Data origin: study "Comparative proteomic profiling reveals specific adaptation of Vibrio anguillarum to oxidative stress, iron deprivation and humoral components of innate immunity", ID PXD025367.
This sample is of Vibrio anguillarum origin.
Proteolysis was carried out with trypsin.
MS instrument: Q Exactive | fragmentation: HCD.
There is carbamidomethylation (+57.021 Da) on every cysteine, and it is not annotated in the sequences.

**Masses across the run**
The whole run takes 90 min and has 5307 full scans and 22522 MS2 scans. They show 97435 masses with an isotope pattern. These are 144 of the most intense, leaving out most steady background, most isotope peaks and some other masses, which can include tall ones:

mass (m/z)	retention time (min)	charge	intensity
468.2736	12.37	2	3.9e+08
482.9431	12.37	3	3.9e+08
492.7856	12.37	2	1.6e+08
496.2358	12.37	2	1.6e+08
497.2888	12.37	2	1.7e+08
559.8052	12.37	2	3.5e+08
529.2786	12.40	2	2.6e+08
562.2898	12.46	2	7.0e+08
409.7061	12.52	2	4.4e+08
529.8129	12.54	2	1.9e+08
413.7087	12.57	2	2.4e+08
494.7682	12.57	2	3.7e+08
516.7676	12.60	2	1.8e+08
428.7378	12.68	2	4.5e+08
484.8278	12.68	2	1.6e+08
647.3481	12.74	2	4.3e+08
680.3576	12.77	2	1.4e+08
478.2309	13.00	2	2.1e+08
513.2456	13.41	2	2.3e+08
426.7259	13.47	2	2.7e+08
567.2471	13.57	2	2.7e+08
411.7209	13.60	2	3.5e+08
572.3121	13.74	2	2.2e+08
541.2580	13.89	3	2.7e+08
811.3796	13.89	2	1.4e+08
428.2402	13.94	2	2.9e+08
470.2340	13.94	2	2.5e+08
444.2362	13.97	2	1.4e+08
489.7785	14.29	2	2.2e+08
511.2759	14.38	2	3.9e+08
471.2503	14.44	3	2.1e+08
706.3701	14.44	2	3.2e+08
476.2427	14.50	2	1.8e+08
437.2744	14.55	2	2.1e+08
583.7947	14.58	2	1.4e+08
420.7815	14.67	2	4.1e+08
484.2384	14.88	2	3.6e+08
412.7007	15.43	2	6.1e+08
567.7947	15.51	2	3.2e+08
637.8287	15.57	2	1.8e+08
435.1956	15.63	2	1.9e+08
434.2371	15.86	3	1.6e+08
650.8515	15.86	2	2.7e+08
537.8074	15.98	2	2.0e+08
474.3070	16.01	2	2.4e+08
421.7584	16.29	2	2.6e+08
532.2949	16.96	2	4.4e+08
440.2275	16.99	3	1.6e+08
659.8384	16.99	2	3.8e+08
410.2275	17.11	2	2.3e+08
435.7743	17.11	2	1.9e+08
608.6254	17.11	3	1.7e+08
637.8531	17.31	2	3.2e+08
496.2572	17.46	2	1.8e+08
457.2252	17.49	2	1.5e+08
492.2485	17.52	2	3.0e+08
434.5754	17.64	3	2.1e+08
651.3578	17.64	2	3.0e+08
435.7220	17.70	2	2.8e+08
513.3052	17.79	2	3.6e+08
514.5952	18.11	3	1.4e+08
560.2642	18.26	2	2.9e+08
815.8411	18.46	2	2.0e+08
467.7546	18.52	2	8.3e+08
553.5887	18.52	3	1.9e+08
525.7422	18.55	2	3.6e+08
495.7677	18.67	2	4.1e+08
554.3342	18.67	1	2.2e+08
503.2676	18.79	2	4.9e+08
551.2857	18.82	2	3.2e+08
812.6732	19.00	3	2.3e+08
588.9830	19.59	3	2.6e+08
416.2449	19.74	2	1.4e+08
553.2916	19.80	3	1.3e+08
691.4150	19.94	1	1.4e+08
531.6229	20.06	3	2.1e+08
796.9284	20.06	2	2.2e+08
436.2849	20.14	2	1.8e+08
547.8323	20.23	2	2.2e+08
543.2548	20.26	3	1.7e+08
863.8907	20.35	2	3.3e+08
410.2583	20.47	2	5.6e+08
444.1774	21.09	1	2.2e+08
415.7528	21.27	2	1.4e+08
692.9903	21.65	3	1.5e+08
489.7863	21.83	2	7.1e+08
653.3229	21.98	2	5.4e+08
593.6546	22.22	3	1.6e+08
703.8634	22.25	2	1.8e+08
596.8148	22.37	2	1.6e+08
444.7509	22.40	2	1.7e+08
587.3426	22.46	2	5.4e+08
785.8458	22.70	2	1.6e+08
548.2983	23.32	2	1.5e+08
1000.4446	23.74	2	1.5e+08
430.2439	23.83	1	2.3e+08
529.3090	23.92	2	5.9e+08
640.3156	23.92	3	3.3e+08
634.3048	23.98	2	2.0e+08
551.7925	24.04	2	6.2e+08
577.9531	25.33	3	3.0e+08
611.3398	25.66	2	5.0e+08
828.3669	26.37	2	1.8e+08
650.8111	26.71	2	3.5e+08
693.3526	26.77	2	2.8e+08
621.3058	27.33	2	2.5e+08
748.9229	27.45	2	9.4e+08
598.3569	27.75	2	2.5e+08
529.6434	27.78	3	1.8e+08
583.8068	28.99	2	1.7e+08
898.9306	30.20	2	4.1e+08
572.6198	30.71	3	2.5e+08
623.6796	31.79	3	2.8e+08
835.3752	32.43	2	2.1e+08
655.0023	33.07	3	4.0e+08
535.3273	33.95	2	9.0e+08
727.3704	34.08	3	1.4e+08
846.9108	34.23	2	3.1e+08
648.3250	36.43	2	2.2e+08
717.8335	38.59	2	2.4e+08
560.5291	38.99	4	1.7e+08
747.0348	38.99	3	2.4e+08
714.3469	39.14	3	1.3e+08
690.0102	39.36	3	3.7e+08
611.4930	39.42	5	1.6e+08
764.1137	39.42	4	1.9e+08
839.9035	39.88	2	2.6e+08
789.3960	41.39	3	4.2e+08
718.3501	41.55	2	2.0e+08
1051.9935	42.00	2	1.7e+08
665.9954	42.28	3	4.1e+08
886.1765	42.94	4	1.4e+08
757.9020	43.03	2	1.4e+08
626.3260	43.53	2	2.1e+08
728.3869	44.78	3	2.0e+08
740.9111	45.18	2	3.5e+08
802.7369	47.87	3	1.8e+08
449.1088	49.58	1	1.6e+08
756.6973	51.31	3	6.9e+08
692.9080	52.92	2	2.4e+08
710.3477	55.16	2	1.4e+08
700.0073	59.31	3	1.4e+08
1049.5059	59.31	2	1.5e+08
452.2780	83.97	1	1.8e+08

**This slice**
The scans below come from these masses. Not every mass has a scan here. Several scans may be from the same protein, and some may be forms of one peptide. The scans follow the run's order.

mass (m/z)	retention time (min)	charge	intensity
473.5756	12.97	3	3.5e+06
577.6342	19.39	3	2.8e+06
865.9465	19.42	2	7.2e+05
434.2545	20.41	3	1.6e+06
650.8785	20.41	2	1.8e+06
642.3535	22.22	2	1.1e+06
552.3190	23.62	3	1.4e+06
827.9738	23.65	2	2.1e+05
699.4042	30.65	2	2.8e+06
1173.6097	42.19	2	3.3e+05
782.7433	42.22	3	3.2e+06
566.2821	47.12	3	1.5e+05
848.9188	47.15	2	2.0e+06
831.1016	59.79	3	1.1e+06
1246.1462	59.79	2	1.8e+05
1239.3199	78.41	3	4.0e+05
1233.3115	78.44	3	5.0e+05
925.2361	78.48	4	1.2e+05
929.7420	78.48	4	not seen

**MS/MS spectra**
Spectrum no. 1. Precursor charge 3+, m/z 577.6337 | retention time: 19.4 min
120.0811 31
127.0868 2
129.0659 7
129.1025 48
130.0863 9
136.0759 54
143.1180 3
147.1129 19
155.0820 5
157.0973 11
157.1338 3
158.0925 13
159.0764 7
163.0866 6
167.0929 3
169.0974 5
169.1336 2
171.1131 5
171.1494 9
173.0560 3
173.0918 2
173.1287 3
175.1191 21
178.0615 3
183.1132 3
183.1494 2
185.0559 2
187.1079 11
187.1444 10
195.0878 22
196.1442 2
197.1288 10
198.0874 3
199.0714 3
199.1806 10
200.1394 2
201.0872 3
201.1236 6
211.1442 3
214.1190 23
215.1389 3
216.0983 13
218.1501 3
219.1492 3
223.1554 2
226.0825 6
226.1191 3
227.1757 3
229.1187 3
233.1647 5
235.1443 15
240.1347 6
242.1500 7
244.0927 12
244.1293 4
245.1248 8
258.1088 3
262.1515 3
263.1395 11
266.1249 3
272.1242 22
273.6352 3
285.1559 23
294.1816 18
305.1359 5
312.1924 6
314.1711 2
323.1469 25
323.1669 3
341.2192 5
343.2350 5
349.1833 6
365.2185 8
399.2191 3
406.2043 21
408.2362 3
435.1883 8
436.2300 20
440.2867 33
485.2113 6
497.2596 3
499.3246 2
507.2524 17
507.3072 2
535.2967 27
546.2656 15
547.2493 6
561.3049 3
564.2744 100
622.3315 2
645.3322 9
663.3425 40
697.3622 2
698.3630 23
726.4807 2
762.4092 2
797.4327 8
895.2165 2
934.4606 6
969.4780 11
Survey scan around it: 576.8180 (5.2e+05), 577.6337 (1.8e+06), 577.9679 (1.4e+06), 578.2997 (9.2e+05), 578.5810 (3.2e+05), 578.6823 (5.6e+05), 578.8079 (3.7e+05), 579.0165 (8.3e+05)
Peptide call: GHQLVYVGDVVGTGSSR (0.99)
Source protein: Aconitate hydratase B (acnB, A0A191W1M5)
Peak annotations: {"y1": 175.1191, "y2": 262.1515, "y3": 349.1833, "y4": 406.2043, "y5": 507.2524, "y6": 564.2744, "y7": 663.3425, "y8": 762.4092, "y10": 934.4606, "b2": 195.0878, "b3": 323.1469, "b4": 436.2300, "b5": 535.2967, "b6": 698.3630, "b7": 797.4327, "b7²⁺": 399.2191, "b9": 969.4780, "y1-NH3": 158.0925, "y2-NH3": 245.1248, "y6-H2O": 546.2656, "y6-NH3": 547.2493, "y6-H2O²⁺": 273.6352, "y7-H2O": 645.3322, "y7-H2O²⁺": 323.1669, "b3-H2O": 305.1359, "a2": 167.0929, "a4": 408.2362, "a5": 507.3072, "internal VG-CO": 129.1025, "internal VG": 157.0973, "internal GT": 159.0764, "internal GD": 173.0560, "internal GTG-H2O": 198.0874, "internal GTG": 216.0983, "internal VY-CO": 235.1443, "internal QL": 242.1500, "internal VY": 263.1395, "internal HQ": 266.1249, "internal VGD": 272.1242, "internal DVV": 314.1711, "internal QLV": 341.2192, "internal YVGD": 435.1883, "imm Y": 136.0759}

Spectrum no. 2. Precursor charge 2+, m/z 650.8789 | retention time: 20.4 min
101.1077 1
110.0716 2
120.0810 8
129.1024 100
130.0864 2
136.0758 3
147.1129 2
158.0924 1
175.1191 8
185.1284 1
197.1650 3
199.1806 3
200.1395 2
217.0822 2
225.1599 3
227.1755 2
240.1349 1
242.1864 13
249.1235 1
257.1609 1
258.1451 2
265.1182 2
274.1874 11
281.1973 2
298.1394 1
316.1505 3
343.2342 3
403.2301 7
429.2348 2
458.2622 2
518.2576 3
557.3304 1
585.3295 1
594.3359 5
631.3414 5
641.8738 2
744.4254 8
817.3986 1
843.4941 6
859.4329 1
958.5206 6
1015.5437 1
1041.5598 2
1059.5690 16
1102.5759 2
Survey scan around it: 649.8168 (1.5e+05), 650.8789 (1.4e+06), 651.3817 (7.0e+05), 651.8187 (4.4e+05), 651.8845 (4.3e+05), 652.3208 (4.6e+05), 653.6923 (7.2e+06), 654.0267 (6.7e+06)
Peptide call: LKTDVLIDEVR (0.99)
Source protein: Aconitate hydratase B (acnB, A0A191W1M5)
Peak annotations: {"y1": 175.1191, "y2": 274.1874, "y3": 403.2301, "y4": 518.2576, "y5": 631.3414, "y6": 744.4254, "y7": 843.4941, "y8": 958.5206, "y9": 1059.5690, "y10²⁺": 594.3359, "b2": 242.1864, "b3": 343.2342, "b4": 458.2622, "b5": 557.3304, "y1-NH3": 158.0924, "y2-NH3": 257.1609, "y9-H2O": 1041.5598, "y10-H2O²⁺": 585.3295, "b2-NH3": 225.1599, "prec-H2O²⁺": 641.8738, "internal LI-CO": 199.1806, "internal TD": 217.0822, "internal LI": 227.1755, "internal TDV-H2O": 298.1394, "internal TDV": 316.1505, "internal TDVL": 429.2348, "imm K": 101.1077}

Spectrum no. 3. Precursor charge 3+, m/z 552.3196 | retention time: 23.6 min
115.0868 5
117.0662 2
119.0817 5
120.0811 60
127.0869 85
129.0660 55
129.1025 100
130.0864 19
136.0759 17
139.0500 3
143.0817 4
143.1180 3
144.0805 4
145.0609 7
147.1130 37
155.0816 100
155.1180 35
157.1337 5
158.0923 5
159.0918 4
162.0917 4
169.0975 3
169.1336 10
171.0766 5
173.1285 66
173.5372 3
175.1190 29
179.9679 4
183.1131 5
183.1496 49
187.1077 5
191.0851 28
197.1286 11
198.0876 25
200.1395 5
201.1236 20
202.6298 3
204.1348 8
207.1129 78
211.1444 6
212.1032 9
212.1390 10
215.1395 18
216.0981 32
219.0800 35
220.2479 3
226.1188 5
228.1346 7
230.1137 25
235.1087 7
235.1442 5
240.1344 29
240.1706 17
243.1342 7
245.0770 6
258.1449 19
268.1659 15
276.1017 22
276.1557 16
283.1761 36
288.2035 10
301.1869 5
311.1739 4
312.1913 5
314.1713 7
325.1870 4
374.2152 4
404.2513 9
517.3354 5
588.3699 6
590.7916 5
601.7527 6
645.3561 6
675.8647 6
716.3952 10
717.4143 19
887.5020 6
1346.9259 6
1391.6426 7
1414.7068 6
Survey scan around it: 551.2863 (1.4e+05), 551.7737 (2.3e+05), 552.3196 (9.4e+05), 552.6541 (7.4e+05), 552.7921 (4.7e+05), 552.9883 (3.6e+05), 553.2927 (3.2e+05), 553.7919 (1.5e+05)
Peptide call: AGSIGPITQIEALKEK (0.99)
Source protein: Aconitate hydratase B (acnB, A0A191W1M5)
Peak annotations: {"y1": 147.1130, "y2": 276.1557, "y3": 404.2513, "y3²⁺": 202.6298, "y4": 517.3354, "y5": 588.3699, "y6": 717.4143, "b2": 129.0660, "b3": 216.0981, "y1-H2O": 129.1025, "y1-NH3": 130.0864, "y2-H2O": 258.1449, "b3-H2O": 198.0876, "b4-H2O": 311.1739}

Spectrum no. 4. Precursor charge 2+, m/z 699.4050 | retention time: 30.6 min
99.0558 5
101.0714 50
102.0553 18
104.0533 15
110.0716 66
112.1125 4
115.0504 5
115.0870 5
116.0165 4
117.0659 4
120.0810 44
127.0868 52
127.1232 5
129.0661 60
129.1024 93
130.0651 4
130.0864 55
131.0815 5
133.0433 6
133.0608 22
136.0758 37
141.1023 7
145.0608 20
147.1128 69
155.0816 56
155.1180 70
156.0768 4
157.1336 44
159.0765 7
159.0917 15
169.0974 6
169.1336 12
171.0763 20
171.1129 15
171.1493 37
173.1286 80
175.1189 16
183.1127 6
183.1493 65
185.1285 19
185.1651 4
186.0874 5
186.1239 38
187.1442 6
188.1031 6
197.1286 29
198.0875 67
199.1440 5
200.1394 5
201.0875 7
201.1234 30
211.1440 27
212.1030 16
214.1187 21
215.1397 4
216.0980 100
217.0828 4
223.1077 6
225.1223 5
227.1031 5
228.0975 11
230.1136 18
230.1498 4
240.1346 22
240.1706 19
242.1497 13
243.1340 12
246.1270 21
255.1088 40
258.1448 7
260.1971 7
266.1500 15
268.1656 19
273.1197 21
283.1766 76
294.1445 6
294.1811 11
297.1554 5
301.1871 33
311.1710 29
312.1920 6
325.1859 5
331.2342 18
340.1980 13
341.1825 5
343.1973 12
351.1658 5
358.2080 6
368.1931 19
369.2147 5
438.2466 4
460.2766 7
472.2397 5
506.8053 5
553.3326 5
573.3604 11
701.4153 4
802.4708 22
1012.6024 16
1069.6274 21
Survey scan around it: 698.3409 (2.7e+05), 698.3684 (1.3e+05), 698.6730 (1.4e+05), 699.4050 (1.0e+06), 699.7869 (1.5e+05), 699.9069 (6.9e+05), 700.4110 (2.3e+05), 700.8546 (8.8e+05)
Compared with scan 3, this peptide measures about 257.14 Da lighter. Shared peaks include that scan's b2, b3 and y1. Moved by the same mass: scan 3's y4 to 260.1971 (y2 here), y5 to 331.2342 (y3 here), y6 to 460.2766 (y4 here).
Peptide call: AGSIGPITQIEALK (0.99)
Source protein: Aconitate hydratase B (acnB, A0A191W1M5)
Peak annotations: {"y1": 147.1128, "y2": 260.1971, "y3": 331.2342, "y4": 460.2766, "y5": 573.3604, "y6": 701.4153, "y7": 802.4708, "y9": 1012.6024, "y9²⁺": 506.8053, "y10": 1069.6274, "b2": 129.0661, "b3": 216.0980, "y1-H2O": 129.1024, "y1-NH3": 130.0864, "b3-H2O": 198.0875, "b4-H2O": 311.1710, "b5-H2O": 368.1931, "a2": 101.0714, "a3": 188.1031, "internal GSI-H2O": 240.1346, "internal GSI": 258.1448, "internal IGP": 268.1656, "internal PIT-H2O": 294.1811, "internal PIT": 312.1920, "internal ITQ-H2O": 325.1859, "internal ITQ": 343.1973, "internal GPIT": 369.2147, "internal TQIE": 472.2397, "internal PITQI": 553.3326, "imm E": 102.0553}

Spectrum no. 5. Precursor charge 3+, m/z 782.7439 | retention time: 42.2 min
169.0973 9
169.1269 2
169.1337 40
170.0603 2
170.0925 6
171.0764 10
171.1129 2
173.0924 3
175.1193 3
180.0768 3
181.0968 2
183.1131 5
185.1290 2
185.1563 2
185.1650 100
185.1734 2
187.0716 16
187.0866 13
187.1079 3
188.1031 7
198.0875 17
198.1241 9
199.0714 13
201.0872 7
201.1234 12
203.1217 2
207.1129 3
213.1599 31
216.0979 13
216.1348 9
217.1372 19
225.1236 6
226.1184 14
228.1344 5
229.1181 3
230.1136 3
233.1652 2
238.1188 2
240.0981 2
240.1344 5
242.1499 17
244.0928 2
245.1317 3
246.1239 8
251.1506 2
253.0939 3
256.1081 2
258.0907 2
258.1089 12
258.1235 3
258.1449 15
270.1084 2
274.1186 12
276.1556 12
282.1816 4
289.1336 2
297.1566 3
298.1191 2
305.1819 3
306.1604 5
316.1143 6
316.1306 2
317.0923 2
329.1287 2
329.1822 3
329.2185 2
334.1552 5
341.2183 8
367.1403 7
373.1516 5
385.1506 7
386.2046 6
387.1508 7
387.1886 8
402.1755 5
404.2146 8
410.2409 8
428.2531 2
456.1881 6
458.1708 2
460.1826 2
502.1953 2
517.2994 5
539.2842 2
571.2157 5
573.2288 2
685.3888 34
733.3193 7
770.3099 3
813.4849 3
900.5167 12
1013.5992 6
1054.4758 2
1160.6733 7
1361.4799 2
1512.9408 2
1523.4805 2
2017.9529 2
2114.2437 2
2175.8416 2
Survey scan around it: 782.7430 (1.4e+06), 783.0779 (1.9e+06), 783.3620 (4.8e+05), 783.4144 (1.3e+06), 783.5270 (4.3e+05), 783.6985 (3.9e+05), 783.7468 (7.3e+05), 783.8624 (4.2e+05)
Peptide call: VLQSWADAEWFLSKPALQEK (0.99)
Source protein: Aconitate hydratase B (acnB, A0A191W1M5)
Peak annotations: {"y2": 276.1556, "y3": 404.2146, "y4": 517.2994, "y6": 685.3888, "y7": 813.4849, "y8": 900.5167, "y9": 1013.5992, "y10": 1160.6733, "b2": 213.1599, "b3": 341.2183, "b4": 428.2531, "y2-H2O": 258.1449, "y3-H2O": 386.2046, "y3-NH3": 387.1886, "b4-H2O": 410.2409, "a2": 185.1650, "internal ADA": 258.1089, "internal PAL": 282.1816, "internal DAE": 316.1143, "internal LQS": 329.1822, "internal LSK": 329.2185, "internal WAD": 373.1516, "internal ADAE": 387.1508, "internal QSW": 402.1755, "internal SWAD": 460.1826, "internal DAEW": 502.1953, "internal PALQE": 539.2842}

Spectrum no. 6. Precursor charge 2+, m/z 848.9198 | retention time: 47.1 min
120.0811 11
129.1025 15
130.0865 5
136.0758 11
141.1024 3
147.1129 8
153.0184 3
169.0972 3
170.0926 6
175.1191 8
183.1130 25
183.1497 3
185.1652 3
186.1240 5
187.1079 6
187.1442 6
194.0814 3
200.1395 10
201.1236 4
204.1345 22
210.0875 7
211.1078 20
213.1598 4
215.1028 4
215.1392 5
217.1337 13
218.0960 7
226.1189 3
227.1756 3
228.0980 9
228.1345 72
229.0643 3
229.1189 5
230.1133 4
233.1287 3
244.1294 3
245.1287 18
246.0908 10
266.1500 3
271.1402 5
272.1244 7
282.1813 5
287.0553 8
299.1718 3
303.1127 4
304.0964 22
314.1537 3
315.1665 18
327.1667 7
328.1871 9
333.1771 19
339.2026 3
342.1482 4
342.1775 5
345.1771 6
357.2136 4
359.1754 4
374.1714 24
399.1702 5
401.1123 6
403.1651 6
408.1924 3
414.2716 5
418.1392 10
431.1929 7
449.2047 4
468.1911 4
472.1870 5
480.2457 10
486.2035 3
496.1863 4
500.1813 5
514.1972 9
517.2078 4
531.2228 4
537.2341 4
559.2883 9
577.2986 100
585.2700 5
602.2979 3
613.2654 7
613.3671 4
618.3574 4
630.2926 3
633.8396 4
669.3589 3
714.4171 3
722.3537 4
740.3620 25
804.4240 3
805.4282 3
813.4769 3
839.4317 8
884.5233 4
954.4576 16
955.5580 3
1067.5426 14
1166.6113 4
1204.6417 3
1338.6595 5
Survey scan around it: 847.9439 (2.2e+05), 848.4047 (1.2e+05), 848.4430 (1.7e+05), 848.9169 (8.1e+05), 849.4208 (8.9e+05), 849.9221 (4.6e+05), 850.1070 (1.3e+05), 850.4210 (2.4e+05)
Peptide call: LNMGDVIDVYPFEGK (0.99)
Source protein: Aconitate hydratase B (acnB, A0A191W1M5)
Peak annotations: {"y1": 147.1129, "y2": 204.1345, "y3": 333.1771, "y4": 480.2457, "y5": 577.2986, "y6": 740.3620, "y7": 839.4317, "y8": 954.4576, "y9": 1067.5426, "y10": 1166.6113, "y12": 1338.6595, "b2": 228.1345, "b3": 359.1754, "b5": 531.2228, "b6": 630.2926, "y1-H2O": 129.1025, "y1-NH3": 130.0865, "y2-H2O": 186.1240, "y2-NH3": 187.1079, "y3-H2O": 315.1665, "y5-H2O": 559.2883, "y6-H2O": 722.3537, "b2-NH3": 211.1078, "b3-NH3": 342.1482, "b4-NH3": 399.1702, "b5-NH3": 514.1972, "b6-NH3": 613.2654, "a2": 200.1395, "a6": 602.2979, "internal VI-CO": 185.1652, "internal ID-CO": 201.1236, "internal VI": 213.1598, "internal DV": 215.1028, "internal PF-CO": 217.1337, "internal NM-CO": 218.0960, "internal ID": 229.1189, "internal PF": 245.1287, "internal NM": 246.0908, "internal GDV": 272.1244, "internal NMG": 303.1127, "internal MGD": 304.0964, "internal DVI": 328.1871, "internal PFE": 374.1714, "internal MGDV": 403.1651, "internal YPF": 408.1924, "internal NMGD": 418.1392, "internal PFEG": 431.1929, "internal YPFE": 537.2341, "imm F": 120.0811, "imm Y": 136.0758}

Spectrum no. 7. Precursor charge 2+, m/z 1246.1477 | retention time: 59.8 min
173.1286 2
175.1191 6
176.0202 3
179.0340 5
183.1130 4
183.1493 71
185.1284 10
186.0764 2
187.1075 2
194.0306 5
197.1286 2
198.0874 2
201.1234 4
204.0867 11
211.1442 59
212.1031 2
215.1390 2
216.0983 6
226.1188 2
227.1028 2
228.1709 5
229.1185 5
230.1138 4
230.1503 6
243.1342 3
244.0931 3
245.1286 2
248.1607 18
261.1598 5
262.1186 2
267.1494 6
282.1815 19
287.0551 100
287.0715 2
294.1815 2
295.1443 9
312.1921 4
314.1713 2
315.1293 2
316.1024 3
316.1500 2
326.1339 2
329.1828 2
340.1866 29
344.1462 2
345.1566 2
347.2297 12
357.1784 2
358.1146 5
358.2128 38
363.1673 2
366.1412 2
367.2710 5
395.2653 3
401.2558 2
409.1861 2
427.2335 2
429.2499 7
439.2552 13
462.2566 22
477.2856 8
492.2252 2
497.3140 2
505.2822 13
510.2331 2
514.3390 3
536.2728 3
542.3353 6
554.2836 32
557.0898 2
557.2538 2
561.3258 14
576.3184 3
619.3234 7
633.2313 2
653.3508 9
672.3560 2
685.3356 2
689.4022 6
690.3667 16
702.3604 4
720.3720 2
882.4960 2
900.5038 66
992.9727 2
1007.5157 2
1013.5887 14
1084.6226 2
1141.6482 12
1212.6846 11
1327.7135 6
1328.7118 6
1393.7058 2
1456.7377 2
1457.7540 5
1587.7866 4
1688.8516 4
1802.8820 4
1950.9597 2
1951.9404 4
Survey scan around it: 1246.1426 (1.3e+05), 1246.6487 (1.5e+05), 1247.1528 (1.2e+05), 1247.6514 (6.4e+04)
Peptide call: IAPIFFNTMEDAGALPIEVDVTK (0.99)
Source protein: Aconitate hydratase B (acnB, A0A191W1M5)
Peak annotations: {"y2": 248.1607, "y3": 347.2297, "y4": 462.2566, "y5": 561.3258, "y6": 690.3667, "y8": 900.5038, "y9": 1013.5887, "y10": 1084.6226, "y11": 1141.6482, "y12": 1212.6846, "y13": 1327.7135, "y15": 1587.7866, "y17": 1802.8820, "b2": 185.1284, "b3": 282.1815, "b4": 395.2653, "b5": 542.3353, "b6": 689.4022, "b16": 1688.8516, "y2-H2O": 230.1503, "y6-H2O": 672.3560, "y8-H2O": 882.4960, "y14-NH3²⁺": 720.3720, "a4": 367.2710, "a5": 514.3390, "internal DAG": 244.0931, "internal VDV": 314.1713, "internal DAGA": 315.1293, "internal DVT": 316.1500, "internal EVD-H2O": 326.1339, "internal PIE": 340.1866, "internal EVD": 344.1462, "internal FNT-H2O": 345.1566, "internal PIF": 358.2128, "internal FNT": 363.1673, "internal FFN": 409.1861, "internal APIF": 429.2499, "internal PIEV": 439.2552, "internal PIFF": 505.2822, "internal FFNT": 510.2331, "internal PIEVD": 554.2836, "internal PIFFN": 619.3234, "internal PIEVDV": 653.3508, "y13 isotope": 1328.7118}

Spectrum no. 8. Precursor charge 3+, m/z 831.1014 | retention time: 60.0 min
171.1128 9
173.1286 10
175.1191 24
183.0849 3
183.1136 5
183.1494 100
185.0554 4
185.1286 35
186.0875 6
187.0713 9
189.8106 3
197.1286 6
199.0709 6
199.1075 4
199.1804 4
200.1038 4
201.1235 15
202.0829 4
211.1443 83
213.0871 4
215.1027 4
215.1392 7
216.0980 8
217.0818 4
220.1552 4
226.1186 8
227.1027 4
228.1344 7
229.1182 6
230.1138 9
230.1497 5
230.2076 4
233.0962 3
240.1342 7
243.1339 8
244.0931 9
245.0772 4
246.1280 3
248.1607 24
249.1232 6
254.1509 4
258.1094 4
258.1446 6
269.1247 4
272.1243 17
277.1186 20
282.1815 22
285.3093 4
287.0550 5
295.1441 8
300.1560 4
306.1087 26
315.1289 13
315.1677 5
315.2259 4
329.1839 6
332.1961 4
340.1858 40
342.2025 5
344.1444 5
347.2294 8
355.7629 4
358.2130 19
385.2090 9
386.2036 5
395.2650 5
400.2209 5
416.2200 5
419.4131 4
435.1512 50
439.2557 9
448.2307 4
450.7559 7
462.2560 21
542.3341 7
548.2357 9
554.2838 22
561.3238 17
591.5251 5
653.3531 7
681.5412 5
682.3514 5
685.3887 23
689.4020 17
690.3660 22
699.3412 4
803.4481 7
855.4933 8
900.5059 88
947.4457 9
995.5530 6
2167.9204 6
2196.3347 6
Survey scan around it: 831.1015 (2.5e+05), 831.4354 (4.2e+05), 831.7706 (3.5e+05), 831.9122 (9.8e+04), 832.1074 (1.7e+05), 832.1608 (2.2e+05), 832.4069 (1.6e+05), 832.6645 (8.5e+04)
Same neutral mass as scan 7, at another charge and at about the same time. The peaks in common include that scan's b5, b6, y2, y3, y4, y5, y6 and y8.
Peptide call: IAPIFFNTMEDAGALPIEVDVTK (0.99)
Source protein: Aconitate hydratase B (acnB, A0A191W1M5)
Peak annotations: {"y2": 248.1607, "y3": 347.2294, "y4": 462.2560, "y5": 561.3238, "y6": 690.3660, "y8": 900.5059, "y8²⁺": 450.7559, "b2": 185.1286, "b3": 282.1815, "b4": 395.2650, "b5": 542.3341, "b6": 689.4020, "b7": 803.4481, "y2-H2O": 230.1497, "internal AGA": 200.1038, "internal DAG": 244.0931, "internal DAGA": 315.1289, "internal PIE": 340.1858, "internal IEV": 342.2025, "internal EVD": 344.1444, "internal PIF": 358.2130, "internal PIEV": 439.2557, "internal PIEVD": 554.2838, "internal PIEVDV": 653.3531}

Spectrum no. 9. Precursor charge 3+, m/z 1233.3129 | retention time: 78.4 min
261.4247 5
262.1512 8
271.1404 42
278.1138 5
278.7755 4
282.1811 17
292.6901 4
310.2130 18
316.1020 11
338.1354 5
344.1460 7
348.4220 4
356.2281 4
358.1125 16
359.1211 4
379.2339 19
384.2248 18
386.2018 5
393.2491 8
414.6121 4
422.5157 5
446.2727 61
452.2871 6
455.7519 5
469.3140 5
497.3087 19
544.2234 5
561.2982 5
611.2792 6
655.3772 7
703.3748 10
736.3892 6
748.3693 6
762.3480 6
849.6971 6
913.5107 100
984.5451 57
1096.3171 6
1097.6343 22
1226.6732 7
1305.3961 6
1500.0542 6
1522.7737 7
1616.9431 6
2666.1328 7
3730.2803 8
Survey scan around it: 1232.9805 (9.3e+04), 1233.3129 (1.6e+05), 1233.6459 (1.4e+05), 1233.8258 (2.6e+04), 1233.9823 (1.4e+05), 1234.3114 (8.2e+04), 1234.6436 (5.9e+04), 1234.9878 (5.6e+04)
Peptide call: AAQLLGTMQGGYNIEPLVSLLDDAELAPIAADALSR picked at isotope +1 (0.75); alternatively AAQLLGTMQGGYN[Deamidated]IEPLVSLLDDAELAPIAADALSR (0.10)
Either deamidation, or the instrument picked a heavier isotope.
Source protein: Aconitate hydratase B (acnB, A0A191W1M5)
Peak annotations for the leading candidate: {"y2": 262.1512, "y4": 446.2727, "y5": 561.2982, "y7": 703.3748, "y9": 913.5107, "y10": 984.5451, "y11": 1097.6343, "y12": 1226.6732, "b3": 271.1404, "b4": 384.2248, "b5": 497.3087, "b7": 655.3772, "a4": 356.2281, "a5": 469.3140, "internal YN": 278.1138, "internal LAP": 282.1811, "internal PLV": 310.2130, "internal LDD": 344.1460}

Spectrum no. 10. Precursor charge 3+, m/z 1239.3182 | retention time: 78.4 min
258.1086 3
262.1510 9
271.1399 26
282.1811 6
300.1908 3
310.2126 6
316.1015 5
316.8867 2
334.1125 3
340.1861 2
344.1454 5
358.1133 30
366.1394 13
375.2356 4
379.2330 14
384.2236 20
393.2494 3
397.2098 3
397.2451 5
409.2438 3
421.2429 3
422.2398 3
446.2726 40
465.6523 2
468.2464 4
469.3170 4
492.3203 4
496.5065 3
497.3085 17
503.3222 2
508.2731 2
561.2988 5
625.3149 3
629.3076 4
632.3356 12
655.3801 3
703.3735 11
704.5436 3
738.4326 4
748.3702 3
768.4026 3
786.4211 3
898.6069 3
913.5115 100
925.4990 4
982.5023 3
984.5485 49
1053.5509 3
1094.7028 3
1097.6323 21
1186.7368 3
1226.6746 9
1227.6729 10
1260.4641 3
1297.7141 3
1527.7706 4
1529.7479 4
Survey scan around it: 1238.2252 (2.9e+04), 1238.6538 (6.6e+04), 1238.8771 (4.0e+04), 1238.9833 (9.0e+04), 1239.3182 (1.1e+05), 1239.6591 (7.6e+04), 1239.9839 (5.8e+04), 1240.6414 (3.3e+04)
Peptide call: AAQLLGTM[Oxidation]QGGYNIEPLVSLLDDAELAPIAADALSR picked at isotope +3 (0.65); alternatively AAQLLGTMQGGYNIEP[Oxidation]LVSLLDDAELAPIAADALSR picked at isotope +3 (0.25)
Same sequence; the site is what is uncertain.
Source protein: Aconitate hydratase B (acnB, A0A191W1M5)
Peak annotations for the leading candidate: {"y2": 262.1510, "y3": 375.2356, "y4": 446.2726, "y5": 561.2988, "y6": 632.3356, "y7": 703.3735, "y9": 913.5115, "y10": 984.5485, "y11": 1097.6323, "y12": 1226.6746, "y13": 1297.7141, "y15": 1527.7706, "b3": 271.1399, "b4": 384.2236, "b5": 497.3085, "b7": 655.3801, "a5": 469.3170, "internal AAD": 258.1086, "internal LAP": 282.1811, "internal LVS": 300.1908, "internal PLV": 310.2126, "internal IEP": 340.1861, "internal LDD": 344.1454, "internal PLVS": 397.2451, "internal PIAAD": 468.2464, "y12 isotope": 1227.6729}

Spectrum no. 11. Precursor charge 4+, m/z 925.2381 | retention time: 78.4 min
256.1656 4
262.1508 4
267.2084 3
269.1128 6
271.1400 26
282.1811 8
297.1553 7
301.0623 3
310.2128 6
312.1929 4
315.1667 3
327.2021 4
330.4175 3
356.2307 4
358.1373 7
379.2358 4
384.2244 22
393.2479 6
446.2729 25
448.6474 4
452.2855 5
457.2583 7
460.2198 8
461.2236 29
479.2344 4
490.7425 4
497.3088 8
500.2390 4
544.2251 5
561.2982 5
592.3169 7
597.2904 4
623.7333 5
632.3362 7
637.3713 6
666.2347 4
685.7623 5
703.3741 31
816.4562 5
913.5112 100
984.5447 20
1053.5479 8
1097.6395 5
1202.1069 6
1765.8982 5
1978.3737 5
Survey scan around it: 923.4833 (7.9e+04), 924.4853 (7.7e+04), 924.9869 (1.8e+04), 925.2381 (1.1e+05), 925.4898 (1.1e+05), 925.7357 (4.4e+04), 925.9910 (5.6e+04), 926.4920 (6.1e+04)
Peptide call: AAQLLGTMQGGYNIEPLVSLLDDAELAPIAADALSR picked at isotope +1 (0.85)
Source protein: Aconitate hydratase B (acnB, A0A191W1M5)
Peak annotations: {"y2": 262.1508, "y4": 446.2729, "y5": 561.2982, "y6": 632.3362, "y7": 703.3741, "y8": 816.4562, "y9": 913.5112, "y9²⁺": 457.2583, "y10": 984.5447, "y11": 1097.6395, "b3": 271.1400, "b4": 384.2244, "b5": 497.3088, "b7-H2O": 637.3713, "a4": 356.2307, "internal IAA": 256.1656, "internal LAP": 282.1811, "internal PLV": 310.2128}

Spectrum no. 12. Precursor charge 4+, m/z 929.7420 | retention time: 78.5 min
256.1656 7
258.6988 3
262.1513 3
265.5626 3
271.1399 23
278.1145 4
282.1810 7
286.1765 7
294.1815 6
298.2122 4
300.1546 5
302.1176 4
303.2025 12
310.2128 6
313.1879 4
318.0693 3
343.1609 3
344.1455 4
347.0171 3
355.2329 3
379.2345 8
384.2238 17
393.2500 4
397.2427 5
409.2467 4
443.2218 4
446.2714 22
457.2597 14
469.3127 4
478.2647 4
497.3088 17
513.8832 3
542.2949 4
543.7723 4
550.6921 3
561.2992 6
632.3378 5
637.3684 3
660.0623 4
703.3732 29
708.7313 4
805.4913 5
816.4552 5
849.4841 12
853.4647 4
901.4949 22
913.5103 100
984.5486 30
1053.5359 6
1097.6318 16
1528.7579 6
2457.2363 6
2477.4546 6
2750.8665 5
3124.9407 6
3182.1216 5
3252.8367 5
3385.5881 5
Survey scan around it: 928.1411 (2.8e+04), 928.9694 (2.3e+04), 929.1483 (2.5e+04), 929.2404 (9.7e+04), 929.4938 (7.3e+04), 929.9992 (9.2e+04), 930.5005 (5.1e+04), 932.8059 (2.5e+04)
Peptide call: AAQLLGTM[Oxidation]QGGYNIEPLVSLLDDAELAPIAADALSR picked at isotope +3 (0.85)
Source protein: Aconitate hydratase B (acnB, A0A191W1M5)
Peak annotations: {"y2": 262.1513, "y4": 446.2714, "y5": 561.2992, "y6": 632.3378, "y7": 703.3732, "y8": 816.4552, "y9": 913.5103, "y9²⁺": 457.2597, "y10": 984.5486, "y11": 1097.6318, "b3": 271.1399, "b4": 384.2238, "b5": 497.3088, "b7-H2O": 637.3684, "a5": 469.3127, "internal IAA": 256.1656, "internal YN": 278.1145, "internal LAP": 282.1810, "internal DAL": 300.1546, "internal PLV": 310.2128, "internal AQL": 313.1879, "internal LDD": 344.1455, "internal QLL": 355.2329, "internal PLVS": 397.2427}

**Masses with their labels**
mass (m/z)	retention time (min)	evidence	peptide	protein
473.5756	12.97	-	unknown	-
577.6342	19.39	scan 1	GHQLVYVGDVVGTGSSR	acnB
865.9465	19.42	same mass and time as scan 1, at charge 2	GHQLVYVGDVVGTGSSR	acnB
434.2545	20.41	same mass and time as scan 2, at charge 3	LKTDVLIDEVR	acnB
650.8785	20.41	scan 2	LKTDVLIDEVR	acnB
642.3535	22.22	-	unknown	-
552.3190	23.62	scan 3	AGSIGPITQIEALKEK	acnB
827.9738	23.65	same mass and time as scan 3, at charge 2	AGSIGPITQIEALKEK	acnB
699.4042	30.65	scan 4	AGSIGPITQIEALK	acnB
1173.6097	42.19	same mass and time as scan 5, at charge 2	VLQSWADAEWFLSKPALQEK	acnB
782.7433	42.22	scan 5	VLQSWADAEWFLSKPALQEK	acnB
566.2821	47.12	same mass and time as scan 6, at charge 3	LNMGDVIDVYPFEGK	acnB
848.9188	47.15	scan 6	LNMGDVIDVYPFEGK	acnB
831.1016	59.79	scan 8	IAPIFFNTMEDAGALPIEVDVTK	acnB
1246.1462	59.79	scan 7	IAPIFFNTMEDAGALPIEVDVTK	acnB
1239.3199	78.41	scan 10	AAQLLGTM[Oxidation]QGGYNIEPLVSLLDDAELAPIAADALSR picked at isotope +3 (site uncertain)	acnB
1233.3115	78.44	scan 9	AAQLLGTMQGGYNIEPLVSLLDDAELAPIAADALSR picked at isotope +1 (uncertain)	acnB
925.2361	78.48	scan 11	AAQLLGTMQGGYNIEPLVSLLDDAELAPIAADALSR picked at isotope +1	acnB
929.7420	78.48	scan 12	AAQLLGTM[Oxidation]QGGYNIEPLVSLLDDAELAPIAADALSR picked at isotope +3	acnB

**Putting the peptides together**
- Scans 1, 2, 3, 4, 5, 6, 7, 8, 9, 10, 11 and 12: 8 peptides of Aconitate hydratase B (acnB, A0A191W1M5). These scans cover residues 86-121, 146-165, 214-246, 278-315 and 330-340 of its 865 residues.